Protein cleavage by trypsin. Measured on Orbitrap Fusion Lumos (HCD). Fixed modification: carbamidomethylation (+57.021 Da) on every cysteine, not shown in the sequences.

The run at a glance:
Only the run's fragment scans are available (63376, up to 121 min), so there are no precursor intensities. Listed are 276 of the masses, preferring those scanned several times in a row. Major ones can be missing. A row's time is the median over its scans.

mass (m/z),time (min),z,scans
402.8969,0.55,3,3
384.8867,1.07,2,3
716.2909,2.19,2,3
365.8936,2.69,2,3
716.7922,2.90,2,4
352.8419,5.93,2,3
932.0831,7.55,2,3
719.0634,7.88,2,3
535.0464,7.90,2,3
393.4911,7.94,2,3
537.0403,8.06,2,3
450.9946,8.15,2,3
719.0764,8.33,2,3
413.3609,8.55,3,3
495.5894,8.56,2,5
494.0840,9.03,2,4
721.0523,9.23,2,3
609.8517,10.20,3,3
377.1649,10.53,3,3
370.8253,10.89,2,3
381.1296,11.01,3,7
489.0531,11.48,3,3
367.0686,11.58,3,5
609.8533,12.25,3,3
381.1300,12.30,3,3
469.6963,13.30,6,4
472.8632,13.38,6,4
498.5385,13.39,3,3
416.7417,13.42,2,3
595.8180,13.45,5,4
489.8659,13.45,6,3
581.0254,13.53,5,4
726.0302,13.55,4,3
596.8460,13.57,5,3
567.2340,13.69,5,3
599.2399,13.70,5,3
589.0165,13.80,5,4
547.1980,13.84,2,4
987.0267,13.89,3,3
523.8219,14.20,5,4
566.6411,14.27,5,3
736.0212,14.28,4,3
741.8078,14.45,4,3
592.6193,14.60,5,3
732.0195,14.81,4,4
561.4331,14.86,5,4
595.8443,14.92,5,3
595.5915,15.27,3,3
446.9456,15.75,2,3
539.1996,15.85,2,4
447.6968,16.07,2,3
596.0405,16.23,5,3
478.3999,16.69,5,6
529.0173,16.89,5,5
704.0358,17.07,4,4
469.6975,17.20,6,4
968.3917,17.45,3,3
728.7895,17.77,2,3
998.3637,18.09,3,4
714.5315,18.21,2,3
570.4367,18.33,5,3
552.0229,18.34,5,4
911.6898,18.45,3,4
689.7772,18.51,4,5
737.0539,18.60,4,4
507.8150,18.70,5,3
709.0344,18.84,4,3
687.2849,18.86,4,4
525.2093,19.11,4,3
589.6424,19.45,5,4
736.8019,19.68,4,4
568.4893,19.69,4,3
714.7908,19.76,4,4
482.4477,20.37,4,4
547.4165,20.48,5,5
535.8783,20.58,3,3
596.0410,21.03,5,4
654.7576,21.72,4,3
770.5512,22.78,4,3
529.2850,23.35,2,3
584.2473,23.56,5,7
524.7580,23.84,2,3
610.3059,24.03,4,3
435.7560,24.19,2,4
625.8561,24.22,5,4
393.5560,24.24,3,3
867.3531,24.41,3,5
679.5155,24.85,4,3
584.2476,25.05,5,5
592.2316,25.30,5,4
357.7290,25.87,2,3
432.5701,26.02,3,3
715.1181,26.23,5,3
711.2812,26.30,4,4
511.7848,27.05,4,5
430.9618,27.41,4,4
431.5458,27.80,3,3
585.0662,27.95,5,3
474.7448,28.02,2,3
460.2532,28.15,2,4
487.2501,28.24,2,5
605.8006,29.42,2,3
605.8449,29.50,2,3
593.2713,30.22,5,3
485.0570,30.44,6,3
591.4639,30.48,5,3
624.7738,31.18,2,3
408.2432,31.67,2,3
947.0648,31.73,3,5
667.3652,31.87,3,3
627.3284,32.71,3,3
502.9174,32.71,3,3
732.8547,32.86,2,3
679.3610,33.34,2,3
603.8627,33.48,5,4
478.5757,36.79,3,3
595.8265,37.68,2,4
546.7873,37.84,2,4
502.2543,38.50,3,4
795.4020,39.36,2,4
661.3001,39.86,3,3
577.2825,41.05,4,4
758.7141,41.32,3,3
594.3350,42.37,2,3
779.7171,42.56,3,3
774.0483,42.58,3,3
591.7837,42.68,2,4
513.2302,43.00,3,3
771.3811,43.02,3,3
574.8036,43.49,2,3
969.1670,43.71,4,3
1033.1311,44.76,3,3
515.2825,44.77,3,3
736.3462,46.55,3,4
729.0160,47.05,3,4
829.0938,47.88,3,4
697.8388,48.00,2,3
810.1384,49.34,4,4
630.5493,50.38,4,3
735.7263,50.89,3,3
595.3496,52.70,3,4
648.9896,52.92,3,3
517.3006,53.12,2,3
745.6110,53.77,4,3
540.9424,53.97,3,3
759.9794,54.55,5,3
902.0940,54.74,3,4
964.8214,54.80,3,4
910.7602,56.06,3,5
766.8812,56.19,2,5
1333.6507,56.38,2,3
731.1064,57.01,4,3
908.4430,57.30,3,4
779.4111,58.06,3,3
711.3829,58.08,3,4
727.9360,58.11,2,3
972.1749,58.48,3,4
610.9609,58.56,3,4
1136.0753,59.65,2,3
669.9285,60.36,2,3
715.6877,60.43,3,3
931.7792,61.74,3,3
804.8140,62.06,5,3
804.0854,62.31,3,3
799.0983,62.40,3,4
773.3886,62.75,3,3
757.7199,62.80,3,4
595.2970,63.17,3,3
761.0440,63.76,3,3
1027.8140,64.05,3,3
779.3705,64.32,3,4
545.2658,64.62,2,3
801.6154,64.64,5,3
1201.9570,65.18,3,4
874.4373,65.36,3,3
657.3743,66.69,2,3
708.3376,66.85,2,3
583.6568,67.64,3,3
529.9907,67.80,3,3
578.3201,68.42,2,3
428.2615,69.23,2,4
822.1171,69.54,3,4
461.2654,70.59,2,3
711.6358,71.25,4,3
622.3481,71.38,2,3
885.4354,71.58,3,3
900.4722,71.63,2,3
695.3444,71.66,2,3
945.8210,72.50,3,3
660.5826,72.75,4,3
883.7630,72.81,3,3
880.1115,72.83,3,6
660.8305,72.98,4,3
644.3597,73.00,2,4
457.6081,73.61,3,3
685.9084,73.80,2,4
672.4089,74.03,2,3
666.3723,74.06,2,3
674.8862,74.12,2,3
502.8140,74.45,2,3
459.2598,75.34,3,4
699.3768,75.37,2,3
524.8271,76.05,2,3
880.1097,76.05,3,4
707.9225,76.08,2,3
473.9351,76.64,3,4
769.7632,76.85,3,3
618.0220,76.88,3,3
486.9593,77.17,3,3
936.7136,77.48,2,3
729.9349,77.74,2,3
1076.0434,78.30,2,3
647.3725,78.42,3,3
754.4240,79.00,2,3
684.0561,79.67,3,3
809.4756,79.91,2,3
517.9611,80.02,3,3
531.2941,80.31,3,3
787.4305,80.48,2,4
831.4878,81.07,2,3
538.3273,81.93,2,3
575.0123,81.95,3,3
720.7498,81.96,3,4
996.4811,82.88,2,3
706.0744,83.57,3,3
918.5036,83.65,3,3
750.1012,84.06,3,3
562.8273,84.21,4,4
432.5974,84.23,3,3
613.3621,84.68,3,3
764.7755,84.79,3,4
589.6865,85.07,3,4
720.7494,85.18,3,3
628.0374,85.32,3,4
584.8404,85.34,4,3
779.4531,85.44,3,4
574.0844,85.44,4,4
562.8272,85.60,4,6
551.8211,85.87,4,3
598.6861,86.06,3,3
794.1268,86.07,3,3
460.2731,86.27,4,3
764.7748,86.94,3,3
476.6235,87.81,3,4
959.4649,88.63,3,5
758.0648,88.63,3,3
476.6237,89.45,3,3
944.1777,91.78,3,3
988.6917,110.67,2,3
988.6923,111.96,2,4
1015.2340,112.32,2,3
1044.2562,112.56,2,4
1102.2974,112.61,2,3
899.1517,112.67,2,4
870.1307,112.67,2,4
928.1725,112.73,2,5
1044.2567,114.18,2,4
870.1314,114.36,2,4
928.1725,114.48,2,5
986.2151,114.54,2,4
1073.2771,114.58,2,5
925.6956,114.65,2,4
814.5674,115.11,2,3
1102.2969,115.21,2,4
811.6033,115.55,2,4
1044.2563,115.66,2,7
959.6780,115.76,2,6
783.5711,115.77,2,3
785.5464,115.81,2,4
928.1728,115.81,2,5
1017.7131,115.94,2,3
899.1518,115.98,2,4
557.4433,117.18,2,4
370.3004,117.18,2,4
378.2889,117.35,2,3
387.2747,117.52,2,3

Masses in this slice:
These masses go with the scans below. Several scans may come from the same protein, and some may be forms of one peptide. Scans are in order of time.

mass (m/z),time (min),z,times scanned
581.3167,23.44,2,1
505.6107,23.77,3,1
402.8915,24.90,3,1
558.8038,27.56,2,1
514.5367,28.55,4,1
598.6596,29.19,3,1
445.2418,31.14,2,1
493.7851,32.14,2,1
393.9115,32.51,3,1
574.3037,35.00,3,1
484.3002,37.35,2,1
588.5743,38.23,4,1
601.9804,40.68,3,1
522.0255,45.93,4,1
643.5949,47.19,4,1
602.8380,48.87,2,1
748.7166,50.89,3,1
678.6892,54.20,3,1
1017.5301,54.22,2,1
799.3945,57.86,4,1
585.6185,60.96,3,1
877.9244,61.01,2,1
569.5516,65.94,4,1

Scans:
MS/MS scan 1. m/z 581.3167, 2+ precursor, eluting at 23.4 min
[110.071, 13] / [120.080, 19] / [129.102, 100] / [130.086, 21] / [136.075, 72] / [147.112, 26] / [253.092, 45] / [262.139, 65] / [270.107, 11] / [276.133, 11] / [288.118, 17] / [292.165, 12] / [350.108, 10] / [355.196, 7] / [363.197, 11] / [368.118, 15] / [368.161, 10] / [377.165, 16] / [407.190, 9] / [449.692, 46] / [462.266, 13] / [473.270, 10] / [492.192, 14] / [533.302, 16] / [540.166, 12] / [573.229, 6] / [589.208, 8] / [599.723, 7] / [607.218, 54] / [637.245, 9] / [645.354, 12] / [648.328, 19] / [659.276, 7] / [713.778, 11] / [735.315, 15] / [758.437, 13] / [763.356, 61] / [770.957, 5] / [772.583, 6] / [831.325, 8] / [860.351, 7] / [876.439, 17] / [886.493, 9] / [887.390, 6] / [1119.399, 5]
Peptide: FQQLTAPSAAK, 0.90
Fragment ions: 120.08 [imm. F] | 129.10 [y1-H2O] | 130.09 [y1-NH3] | 147.11 [y1] | 276.13 [b2] | 473.27 [y5] | 645.35 [y7] | 758.44 [y8] | 886.49 [y9]
Further peaks fit a co-eluting peptide: ADTLDDAVTSR, charge 2, m/z 582.28; its peaks: 288.12 [b3] | 363.20 [y3] | 462.27 [y4] | 533.30 [y5] | 648.33 [y6] | 763.36 [y7] | 876.44 [y8]

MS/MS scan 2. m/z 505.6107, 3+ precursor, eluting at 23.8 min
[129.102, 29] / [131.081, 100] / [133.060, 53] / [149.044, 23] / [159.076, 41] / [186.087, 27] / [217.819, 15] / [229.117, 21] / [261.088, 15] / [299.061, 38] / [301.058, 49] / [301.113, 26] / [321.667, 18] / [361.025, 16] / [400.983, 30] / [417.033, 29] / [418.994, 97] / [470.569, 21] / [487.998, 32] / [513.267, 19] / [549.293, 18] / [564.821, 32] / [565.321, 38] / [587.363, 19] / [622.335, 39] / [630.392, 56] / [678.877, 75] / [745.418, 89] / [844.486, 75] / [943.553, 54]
Peptide: SALN(+0.98)GQVVDGGAGLKK, 0.90
Fragment ions: 129.10 [y1-H2O] | 131.08 [a2] | 159.08 [b2] | 186.09 [internal GQ] | 229.12 [internal LN(+0.98)] | 301.11 [internal N(+0.98)GQ] | 564.82 [y12++] | 565.32 [y12++ isotope] | 622.34 [y13++] | 630.39 [y7] | 678.88 [y14++] | 745.42 [y8] | 844.49 [y9] | 943.55 [y10]

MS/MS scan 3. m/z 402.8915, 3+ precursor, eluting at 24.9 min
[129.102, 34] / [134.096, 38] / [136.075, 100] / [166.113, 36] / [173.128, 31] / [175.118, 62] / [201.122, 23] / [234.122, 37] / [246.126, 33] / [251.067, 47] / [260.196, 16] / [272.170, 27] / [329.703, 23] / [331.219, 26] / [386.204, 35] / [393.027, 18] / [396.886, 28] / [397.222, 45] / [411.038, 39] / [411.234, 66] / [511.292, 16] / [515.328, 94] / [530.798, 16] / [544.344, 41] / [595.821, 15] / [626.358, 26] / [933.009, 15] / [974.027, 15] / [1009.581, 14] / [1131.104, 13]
Peptide: QGSLYVLDRR, 0.98
Fragment ions: 136.08 [imm. Y] | 166.11 [y2++] | 173.13 [internal SL-CO] | 175.12 [y1] | 201.12 [internal SL] | 329.70 [y5++] | 331.22 [y2] | 386.20 [b4] | 396.89 [precursor-H2O+++] | 411.23 [y6++] | 511.29 [y8++] | 530.80 [y9-H2O++]

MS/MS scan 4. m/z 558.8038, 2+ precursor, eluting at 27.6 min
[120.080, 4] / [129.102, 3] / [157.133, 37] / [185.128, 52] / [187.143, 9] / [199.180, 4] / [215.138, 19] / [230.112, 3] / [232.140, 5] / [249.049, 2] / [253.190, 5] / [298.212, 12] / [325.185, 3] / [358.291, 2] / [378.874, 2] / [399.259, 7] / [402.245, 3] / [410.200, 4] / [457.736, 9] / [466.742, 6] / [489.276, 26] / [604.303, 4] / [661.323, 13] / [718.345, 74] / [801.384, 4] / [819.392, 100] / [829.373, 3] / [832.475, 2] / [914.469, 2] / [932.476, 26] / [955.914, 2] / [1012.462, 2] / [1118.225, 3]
Peptide: no peptide assigned

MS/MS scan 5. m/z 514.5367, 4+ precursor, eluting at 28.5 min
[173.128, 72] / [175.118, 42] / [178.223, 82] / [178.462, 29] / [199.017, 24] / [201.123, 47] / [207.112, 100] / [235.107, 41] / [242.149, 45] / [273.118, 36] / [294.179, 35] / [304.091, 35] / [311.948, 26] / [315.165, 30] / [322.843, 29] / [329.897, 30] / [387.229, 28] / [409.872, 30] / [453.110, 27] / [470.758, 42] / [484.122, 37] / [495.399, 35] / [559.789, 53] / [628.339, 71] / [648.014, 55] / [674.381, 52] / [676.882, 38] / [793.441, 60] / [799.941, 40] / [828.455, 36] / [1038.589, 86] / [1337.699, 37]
Peptide: LSNAAFVDKAPPAVIEKER, 0.99
Fragment ions: 173.13 [a2] | 175.12 [y1] | 201.12 [b2] | 273.12 [internal SNA] | 315.17 [b3] | 387.23 [y6++] | 648.01 [y18+++] | 674.38 [y5] | 676.88 [y12++] | 799.94 [y14++] | 1038.59 [y9]

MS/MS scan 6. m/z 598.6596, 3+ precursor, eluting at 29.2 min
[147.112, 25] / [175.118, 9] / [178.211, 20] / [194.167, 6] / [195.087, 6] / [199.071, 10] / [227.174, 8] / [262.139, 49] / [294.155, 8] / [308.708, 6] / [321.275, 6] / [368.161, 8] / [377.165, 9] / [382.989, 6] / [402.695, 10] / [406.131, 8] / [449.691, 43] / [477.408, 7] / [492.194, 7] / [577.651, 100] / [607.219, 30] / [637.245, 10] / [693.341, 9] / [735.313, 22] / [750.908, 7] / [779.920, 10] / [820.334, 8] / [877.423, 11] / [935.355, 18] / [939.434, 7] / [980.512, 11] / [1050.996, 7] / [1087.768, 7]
Peptide: unidentified

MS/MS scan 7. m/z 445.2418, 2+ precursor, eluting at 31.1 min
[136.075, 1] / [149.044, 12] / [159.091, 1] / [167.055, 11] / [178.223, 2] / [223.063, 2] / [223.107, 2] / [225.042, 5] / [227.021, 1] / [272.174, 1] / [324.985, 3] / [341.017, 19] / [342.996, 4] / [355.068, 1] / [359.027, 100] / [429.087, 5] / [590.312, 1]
Peptide: WIGADISK, 0.55
Fragment ions: 159.09 [imm. W] | 272.17 [a2] | 590.31 [y6]

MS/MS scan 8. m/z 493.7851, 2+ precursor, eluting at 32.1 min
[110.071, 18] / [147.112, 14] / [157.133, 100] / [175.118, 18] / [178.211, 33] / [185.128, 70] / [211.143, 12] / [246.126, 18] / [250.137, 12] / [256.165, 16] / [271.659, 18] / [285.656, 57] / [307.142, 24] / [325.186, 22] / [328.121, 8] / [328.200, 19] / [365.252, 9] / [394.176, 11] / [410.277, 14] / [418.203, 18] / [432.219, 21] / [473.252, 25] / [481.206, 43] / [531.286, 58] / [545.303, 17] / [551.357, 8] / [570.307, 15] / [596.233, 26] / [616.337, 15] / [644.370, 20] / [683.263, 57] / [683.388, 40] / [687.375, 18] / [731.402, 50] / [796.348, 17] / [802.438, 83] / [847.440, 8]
Peptide: ALASIIQDR, 0.99
Fragment ions: 157.13 [a2] | 175.12 [y1] | 185.13 [b2] | 256.17 [b3] | 325.19 [b4-H2O] | 418.20 [y3] | 531.29 [y4] | 551.36 [b6-H2O] | 644.37 [y5] | 731.40 [y6] | 802.44 [y7]
Further peaks fit a co-eluting peptide: CLKAPILSDSSCK, charge 3, m/z 493.58; its peaks: 147.11 [y1] | 307.14 [y2] | 394.18 [y3] | 473.25 [b4] | 481.21 [y4] | 570.31 [b5] | 596.23 [y5] | 683.26 [y6] | 683.39 [b6] | 796.35 [y7]

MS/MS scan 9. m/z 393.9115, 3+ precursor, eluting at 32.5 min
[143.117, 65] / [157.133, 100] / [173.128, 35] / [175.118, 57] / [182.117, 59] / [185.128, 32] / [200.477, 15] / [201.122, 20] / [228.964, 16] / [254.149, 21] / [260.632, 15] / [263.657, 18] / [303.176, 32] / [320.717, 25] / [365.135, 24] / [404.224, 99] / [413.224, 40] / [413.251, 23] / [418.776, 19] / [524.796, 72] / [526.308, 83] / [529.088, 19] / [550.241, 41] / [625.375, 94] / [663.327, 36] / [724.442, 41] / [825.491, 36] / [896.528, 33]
Peptide: VALATVVLHTR, 0.99
Fragment ions: 143.12 [a2] | 157.13 [internal AL-CO] | 173.13 [internal TV-CO] | 175.12 [y1] | 185.13 [internal AL] | 201.12 [internal TV] | 263.66 [y4++] | 413.22 [y3] | 413.25 [y7++] | 526.31 [y4] | 625.38 [y5] | 724.44 [y6] | 825.49 [y7] | 896.53 [y8]

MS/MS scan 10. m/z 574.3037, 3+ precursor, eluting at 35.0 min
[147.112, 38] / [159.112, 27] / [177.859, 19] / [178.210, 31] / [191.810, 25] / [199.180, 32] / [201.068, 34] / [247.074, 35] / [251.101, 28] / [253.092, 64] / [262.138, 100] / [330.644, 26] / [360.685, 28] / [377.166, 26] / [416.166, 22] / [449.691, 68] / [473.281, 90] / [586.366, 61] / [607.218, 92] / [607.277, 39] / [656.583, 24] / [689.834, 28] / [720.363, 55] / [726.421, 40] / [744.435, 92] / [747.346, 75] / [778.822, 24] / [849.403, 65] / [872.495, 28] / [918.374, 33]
Peptide: SSRFELEQGTLGQIR, 0.90
Fragment ions: 360.69 [b6++] | 473.28 [y4] | 586.37 [y5] | 607.28 [b5] | 720.36 [b6] | 726.42 [y7-H2O] | 744.44 [y7] | 849.40 [b7] | 872.50 [y8]

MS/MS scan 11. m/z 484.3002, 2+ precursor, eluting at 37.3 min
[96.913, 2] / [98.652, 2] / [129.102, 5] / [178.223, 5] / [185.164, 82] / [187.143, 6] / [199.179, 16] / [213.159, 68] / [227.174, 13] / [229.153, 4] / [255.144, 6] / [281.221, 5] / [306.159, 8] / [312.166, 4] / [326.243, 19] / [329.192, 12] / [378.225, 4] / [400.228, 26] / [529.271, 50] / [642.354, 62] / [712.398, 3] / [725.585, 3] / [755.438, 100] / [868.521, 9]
Peptide: not identified

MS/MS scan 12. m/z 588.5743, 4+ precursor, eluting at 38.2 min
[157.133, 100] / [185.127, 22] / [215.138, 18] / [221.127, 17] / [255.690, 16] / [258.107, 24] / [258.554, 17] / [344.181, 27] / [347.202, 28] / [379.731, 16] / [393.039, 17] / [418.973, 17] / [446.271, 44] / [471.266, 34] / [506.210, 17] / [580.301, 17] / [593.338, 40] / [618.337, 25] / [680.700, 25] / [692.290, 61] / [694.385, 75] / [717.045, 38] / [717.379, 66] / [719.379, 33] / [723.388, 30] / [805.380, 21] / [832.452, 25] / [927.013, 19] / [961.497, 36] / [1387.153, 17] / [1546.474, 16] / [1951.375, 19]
Peptide: AIQADGFKTLKEGQAVTFVATR, 0.90
Fragment ions: 157.13 [a2] | 185.13 [b2] | 347.20 [y3] | 446.27 [y4] | 593.34 [y5] | 694.39 [y6] | 927.01 [y17++]

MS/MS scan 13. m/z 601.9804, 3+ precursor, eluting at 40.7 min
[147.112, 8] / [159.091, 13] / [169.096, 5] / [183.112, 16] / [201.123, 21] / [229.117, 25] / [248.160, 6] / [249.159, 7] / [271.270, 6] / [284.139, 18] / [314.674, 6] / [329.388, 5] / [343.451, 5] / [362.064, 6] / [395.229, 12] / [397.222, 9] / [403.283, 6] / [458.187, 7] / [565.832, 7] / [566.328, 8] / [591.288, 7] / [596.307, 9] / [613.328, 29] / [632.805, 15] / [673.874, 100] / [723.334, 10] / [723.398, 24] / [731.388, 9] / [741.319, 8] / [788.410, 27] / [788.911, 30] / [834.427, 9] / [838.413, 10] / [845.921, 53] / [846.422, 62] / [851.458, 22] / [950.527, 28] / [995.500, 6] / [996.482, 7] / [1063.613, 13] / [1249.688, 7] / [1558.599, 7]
Peptide: IDNDPWLVQKAEFTK, 0.99
Fragment ions: 147.11 [y1] | 159.09 [imm. W] | 201.12 [a2] | 229.12 [b2] | 248.16 [y2] | 284.14 [internal PW] | 395.23 [y3] | 397.22 [internal PWL] | 458.19 [b4] | 596.31 [precursor-NH3+++] | 673.87 [y11++] | 723.40 [y6] | 731.39 [y12++] | 741.32 [b6] | 788.41 [y13++] | 788.91 [y13++ isotope] | 834.43 [y7-NH3] | 845.92 [y14++] | 846.42 [y14++ isotope] | 851.46 [y7] | 950.53 [y8] | 1063.61 [y9] | 1249.69 [y10]

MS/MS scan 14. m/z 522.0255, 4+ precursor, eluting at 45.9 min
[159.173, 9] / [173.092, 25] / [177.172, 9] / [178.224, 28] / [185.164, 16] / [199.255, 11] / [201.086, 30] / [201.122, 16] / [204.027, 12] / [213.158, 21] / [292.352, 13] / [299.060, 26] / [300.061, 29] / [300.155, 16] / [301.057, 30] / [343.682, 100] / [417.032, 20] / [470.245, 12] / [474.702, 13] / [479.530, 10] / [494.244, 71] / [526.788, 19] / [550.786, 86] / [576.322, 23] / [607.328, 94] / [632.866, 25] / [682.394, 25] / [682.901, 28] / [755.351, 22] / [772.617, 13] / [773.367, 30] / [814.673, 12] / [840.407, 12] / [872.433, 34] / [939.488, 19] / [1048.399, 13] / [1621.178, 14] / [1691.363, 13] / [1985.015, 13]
Peptide: KGDELETVILSVDPERER, 0.90
Fragment ions: 185.16 [internal VI-CO] | 201.12 [internal TV] | 213.16 [internal VI] | 343.68 [y5++] | 494.24 [y8++] | 550.79 [y9++] | 607.33 [y10++] | 755.35 [b7-H2O] | 773.37 [b7] | 872.43 [b8]

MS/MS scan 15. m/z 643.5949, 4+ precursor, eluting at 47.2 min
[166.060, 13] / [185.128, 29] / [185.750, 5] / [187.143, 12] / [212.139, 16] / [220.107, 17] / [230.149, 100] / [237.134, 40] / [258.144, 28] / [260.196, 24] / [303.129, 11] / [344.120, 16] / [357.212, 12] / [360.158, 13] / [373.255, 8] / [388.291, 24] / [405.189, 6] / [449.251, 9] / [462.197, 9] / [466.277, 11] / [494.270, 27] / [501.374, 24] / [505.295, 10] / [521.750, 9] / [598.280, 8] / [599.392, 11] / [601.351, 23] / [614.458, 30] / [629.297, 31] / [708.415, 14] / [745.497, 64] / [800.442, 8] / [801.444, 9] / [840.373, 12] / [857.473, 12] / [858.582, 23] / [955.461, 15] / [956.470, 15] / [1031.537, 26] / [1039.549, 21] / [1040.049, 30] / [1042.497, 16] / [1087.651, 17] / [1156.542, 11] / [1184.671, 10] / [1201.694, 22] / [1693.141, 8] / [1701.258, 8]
Peptide: RDLSLDASNSPVDLGTAIAEIAKSK, 0.45
Fragment ions: 521.75 [b10-NH3++] | 601.35 [y12++] | 708.42 [y14++] | 800.44 [y16++] | 857.47 [y17++] | 1156.54 [b11] | 1184.67 [y12-NH3] | 1201.69 [y12]

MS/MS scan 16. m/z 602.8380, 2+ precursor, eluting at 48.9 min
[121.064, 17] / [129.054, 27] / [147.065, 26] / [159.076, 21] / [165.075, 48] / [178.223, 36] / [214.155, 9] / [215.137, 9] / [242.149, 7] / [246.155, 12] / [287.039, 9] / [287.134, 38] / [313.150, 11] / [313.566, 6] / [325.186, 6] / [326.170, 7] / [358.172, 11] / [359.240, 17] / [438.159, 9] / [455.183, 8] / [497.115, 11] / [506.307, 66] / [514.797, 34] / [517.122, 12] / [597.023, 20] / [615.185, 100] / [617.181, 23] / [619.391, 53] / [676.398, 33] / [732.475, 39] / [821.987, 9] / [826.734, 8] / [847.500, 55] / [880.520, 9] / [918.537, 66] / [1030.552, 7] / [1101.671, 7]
Peptide: TGQADIIFLAR, 0.99
Fragment ions: 159.08 [b2] | 246.16 [y2] | 287.13 [b3] | 358.17 [b4] | 359.24 [y3] | 455.18 [b5-H2O] | 506.31 [y4] | 514.80 [y9-H2O++] | 619.39 [y5] | 732.48 [y6] | 847.50 [y7] | 918.54 [y8] | 1030.55 [b10]

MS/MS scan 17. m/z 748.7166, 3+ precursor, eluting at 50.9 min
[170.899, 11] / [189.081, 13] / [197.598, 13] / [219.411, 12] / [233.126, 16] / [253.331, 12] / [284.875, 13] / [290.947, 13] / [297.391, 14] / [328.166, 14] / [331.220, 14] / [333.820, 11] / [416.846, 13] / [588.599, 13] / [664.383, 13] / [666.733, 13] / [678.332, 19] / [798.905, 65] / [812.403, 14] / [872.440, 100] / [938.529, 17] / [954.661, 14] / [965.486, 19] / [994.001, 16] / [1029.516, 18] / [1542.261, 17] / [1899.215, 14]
Peptide: VSAGSVFGALPLNVGDQADDRR, 0.90
Fragment ions: 331.22 [y2] | 678.33 [y12++] | 798.91 [y15++] | 872.44 [y16++] | 965.49 [y18++] | 994.00 [y19++] | 1029.52 [y20++]

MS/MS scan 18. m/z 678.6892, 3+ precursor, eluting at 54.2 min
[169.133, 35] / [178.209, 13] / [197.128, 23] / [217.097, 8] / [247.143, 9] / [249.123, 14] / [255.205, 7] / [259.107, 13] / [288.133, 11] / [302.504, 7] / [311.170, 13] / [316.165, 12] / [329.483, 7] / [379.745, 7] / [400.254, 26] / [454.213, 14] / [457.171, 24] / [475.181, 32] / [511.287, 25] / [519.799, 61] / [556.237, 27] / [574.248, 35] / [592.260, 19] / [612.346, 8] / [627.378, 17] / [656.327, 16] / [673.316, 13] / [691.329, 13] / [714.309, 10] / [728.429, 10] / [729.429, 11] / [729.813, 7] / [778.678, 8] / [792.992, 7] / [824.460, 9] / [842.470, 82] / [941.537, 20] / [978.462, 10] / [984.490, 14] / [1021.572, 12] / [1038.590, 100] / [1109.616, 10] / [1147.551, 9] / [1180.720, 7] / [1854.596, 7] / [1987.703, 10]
Peptide: EFDTVVFSAPVNTVQGPVK, 0.99
Fragment ions: 169.13 [internal PV-CO] | 197.13 [internal PV] | 247.14 [internal VF] | 249.12 [a2] | 259.11 [b2-H2O] | 311.17 [internal PVN] | 400.25 [y4] | 475.18 [b4-H2O] | 511.29 [y5-NH3] | 519.80 [y10++] | 574.25 [b5-H2O] | 592.26 [b5] | 627.38 [y6] | 673.32 [b6-H2O] | 691.33 [b6] | 728.43 [y7] | 824.46 [y8-H2O] | 842.47 [y8] | 941.54 [y9] | 978.46 [b9-H2O] | 1021.57 [y10-NH3] | 1038.59 [y10]

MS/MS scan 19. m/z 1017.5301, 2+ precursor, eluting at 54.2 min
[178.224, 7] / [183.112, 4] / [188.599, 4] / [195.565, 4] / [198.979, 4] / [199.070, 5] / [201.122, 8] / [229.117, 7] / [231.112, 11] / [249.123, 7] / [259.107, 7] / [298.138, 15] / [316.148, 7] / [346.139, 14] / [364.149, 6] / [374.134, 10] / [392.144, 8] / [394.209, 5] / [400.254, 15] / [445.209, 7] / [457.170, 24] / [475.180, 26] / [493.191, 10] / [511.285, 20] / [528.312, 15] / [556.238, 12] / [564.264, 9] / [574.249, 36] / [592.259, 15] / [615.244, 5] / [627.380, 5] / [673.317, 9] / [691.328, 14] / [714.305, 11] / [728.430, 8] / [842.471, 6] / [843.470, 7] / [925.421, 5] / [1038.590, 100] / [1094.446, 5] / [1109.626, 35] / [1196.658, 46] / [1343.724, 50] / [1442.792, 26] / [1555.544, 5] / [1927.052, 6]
The same neutral mass as scan 18, at another charge and at about the same time. Recurring here: that scan's b5, b6, y4, y6, y7, y8 and y10.
Peptide: EFDTVVFSAPVNTVQGPVK, 0.99
Fragment ions: 183.11 [internal TV-H2O] | 201.12 [internal TV] | 249.12 [a2] | 259.11 [b2-H2O] | 298.14 [internal DTV-H2O] | 316.15 [internal DTV] | 364.15 [a3] | 374.13 [b3-H2O] | 392.14 [b3] | 400.25 [y4] | 475.18 [b4-H2O] | 493.19 [b4] | 511.29 [y5-NH3] | 528.31 [y5] | 564.26 [a5] | 574.25 [b5-H2O] | 592.26 [b5] | 627.38 [y6] | 673.32 [b6-H2O] | 691.33 [b6] | 728.43 [y7] | 842.47 [y8] | 925.42 [b8] | 1038.59 [y10] | 1109.63 [y11] | 1196.66 [y12] | 1343.72 [y13] | 1442.79 [y14]

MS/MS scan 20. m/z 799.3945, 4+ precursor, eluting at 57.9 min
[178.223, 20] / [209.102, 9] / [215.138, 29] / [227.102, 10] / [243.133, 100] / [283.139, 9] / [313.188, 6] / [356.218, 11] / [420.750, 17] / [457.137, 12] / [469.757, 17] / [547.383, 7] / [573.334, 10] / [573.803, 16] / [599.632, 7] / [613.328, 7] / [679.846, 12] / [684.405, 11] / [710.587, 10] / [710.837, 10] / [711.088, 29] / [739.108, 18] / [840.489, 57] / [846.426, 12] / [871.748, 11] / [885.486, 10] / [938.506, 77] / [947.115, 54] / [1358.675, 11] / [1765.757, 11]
Peptide: IELPEYTDEIYHGYLPDAHPGLVYGYR(+14.02), 0.35
Fragment ions: 209.10 [internal AH] | 215.14 [a2] | 227.10 [internal PE] | 243.13 [b2] | 356.22 [b3] | 469.76 [y8++] | 573.80 [y10++] | 679.85 [y12++] | 710.59 [y24++++] | 710.84 [y24++++ isotope] | 711.09 [y24++++ 2nd isotope] | 846.43 [b7] | 871.75 [y22+++] | 938.51 [y8] | 947.12 [y24+++] | 1358.68 [y12]

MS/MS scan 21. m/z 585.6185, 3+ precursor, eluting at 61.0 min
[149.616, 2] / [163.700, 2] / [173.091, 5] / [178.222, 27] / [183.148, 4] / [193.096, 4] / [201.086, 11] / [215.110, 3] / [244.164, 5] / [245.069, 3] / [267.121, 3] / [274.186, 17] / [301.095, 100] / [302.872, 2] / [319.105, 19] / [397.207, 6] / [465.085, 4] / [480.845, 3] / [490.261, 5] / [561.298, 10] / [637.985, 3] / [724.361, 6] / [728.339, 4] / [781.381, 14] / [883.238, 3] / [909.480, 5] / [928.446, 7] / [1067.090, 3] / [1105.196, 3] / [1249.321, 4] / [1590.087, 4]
Peptide: AEVPLGEMFGYATDVR, 0.99
Fragment ions: 173.09 [a2] | 201.09 [b2] | 274.19 [y2] | 397.21 [b4] | 490.26 [y4] | 561.30 [y5] | 724.36 [y6] | 781.38 [y7] | 928.45 [y8]

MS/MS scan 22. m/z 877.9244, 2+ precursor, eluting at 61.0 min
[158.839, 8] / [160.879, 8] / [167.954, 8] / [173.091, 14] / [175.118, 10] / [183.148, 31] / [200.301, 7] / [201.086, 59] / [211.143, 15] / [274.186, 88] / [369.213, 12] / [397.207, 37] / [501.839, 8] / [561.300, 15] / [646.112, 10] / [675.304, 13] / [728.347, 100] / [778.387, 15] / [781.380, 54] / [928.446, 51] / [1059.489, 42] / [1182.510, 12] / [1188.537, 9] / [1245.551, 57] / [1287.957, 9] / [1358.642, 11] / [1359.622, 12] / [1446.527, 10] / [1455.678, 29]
The same neutral mass as scan 21, at another charge and at about the same time. Shared peaks include scan 21's b2, b4, y2, y5, y7 and y8.
Peptide: AEVPLGEMFGYATDVR, 0.99
Fragment ions: 173.09 [a2] | 175.12 [y1] | 183.15 [internal PL-CO] | 201.09 [b2] | 211.14 [internal PL] | 274.19 [y2] | 369.21 [a4] | 397.21 [b4] | 561.30 [y5] | 728.35 [y13++] | 781.38 [y7] | 928.45 [y8] | 1059.49 [y9] | 1188.54 [y10] | 1245.55 [y11] | 1358.64 [y12] | 1455.68 [y13]

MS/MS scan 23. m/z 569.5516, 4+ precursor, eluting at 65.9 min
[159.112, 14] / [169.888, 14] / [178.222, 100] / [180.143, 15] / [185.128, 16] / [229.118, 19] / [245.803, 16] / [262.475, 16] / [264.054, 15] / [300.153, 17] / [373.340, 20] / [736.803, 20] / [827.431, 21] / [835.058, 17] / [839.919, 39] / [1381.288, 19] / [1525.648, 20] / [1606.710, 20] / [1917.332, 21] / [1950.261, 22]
Peptide: ALDLWRDHPGLLEHYQRR, 0.45
Fragment ions: 185.13 [b2] | 300.15 [b3] | 827.43 [b14++]

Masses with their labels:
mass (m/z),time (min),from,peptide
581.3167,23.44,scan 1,FQQLTAPSAAK
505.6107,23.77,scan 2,SALN(+0.98)GQVVDGGAGLKK
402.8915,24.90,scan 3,QGSLYVLDRR
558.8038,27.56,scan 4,unknown
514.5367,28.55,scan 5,LSNAAFVDKAPPAVIEKER
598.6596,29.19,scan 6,unknown
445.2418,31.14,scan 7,WIGADISK (uncertain)
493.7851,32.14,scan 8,ALASIIQDR
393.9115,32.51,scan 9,VALATVVLHTR
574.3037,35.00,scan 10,SSRFELEQGTLGQIR
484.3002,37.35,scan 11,unknown
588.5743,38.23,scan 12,AIQADGFKTLKEGQAVTFVATR
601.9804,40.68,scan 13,IDNDPWLVQKAEFTK
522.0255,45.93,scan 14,KGDELETVILSVDPERER
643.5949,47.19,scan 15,RDLSLDASNSPVDLGTAIAEIAKSK (only a guess)
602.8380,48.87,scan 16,TGQADIIFLAR
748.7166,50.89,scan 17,VSAGSVFGALPLNVGDQADDRR
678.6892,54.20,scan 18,EFDTVVFSAPVNTVQGPVK
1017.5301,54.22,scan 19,EFDTVVFSAPVNTVQGPVK
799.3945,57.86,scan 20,IELPEYTDEIYHGYLPDAHPGLVYGYR(+14.02) (only a guess)
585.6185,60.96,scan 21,AEVPLGEMFGYATDVR
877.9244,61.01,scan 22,AEVPLGEMFGYATDVR
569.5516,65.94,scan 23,ALDLWRDHPGLLEHYQRR (only a guess)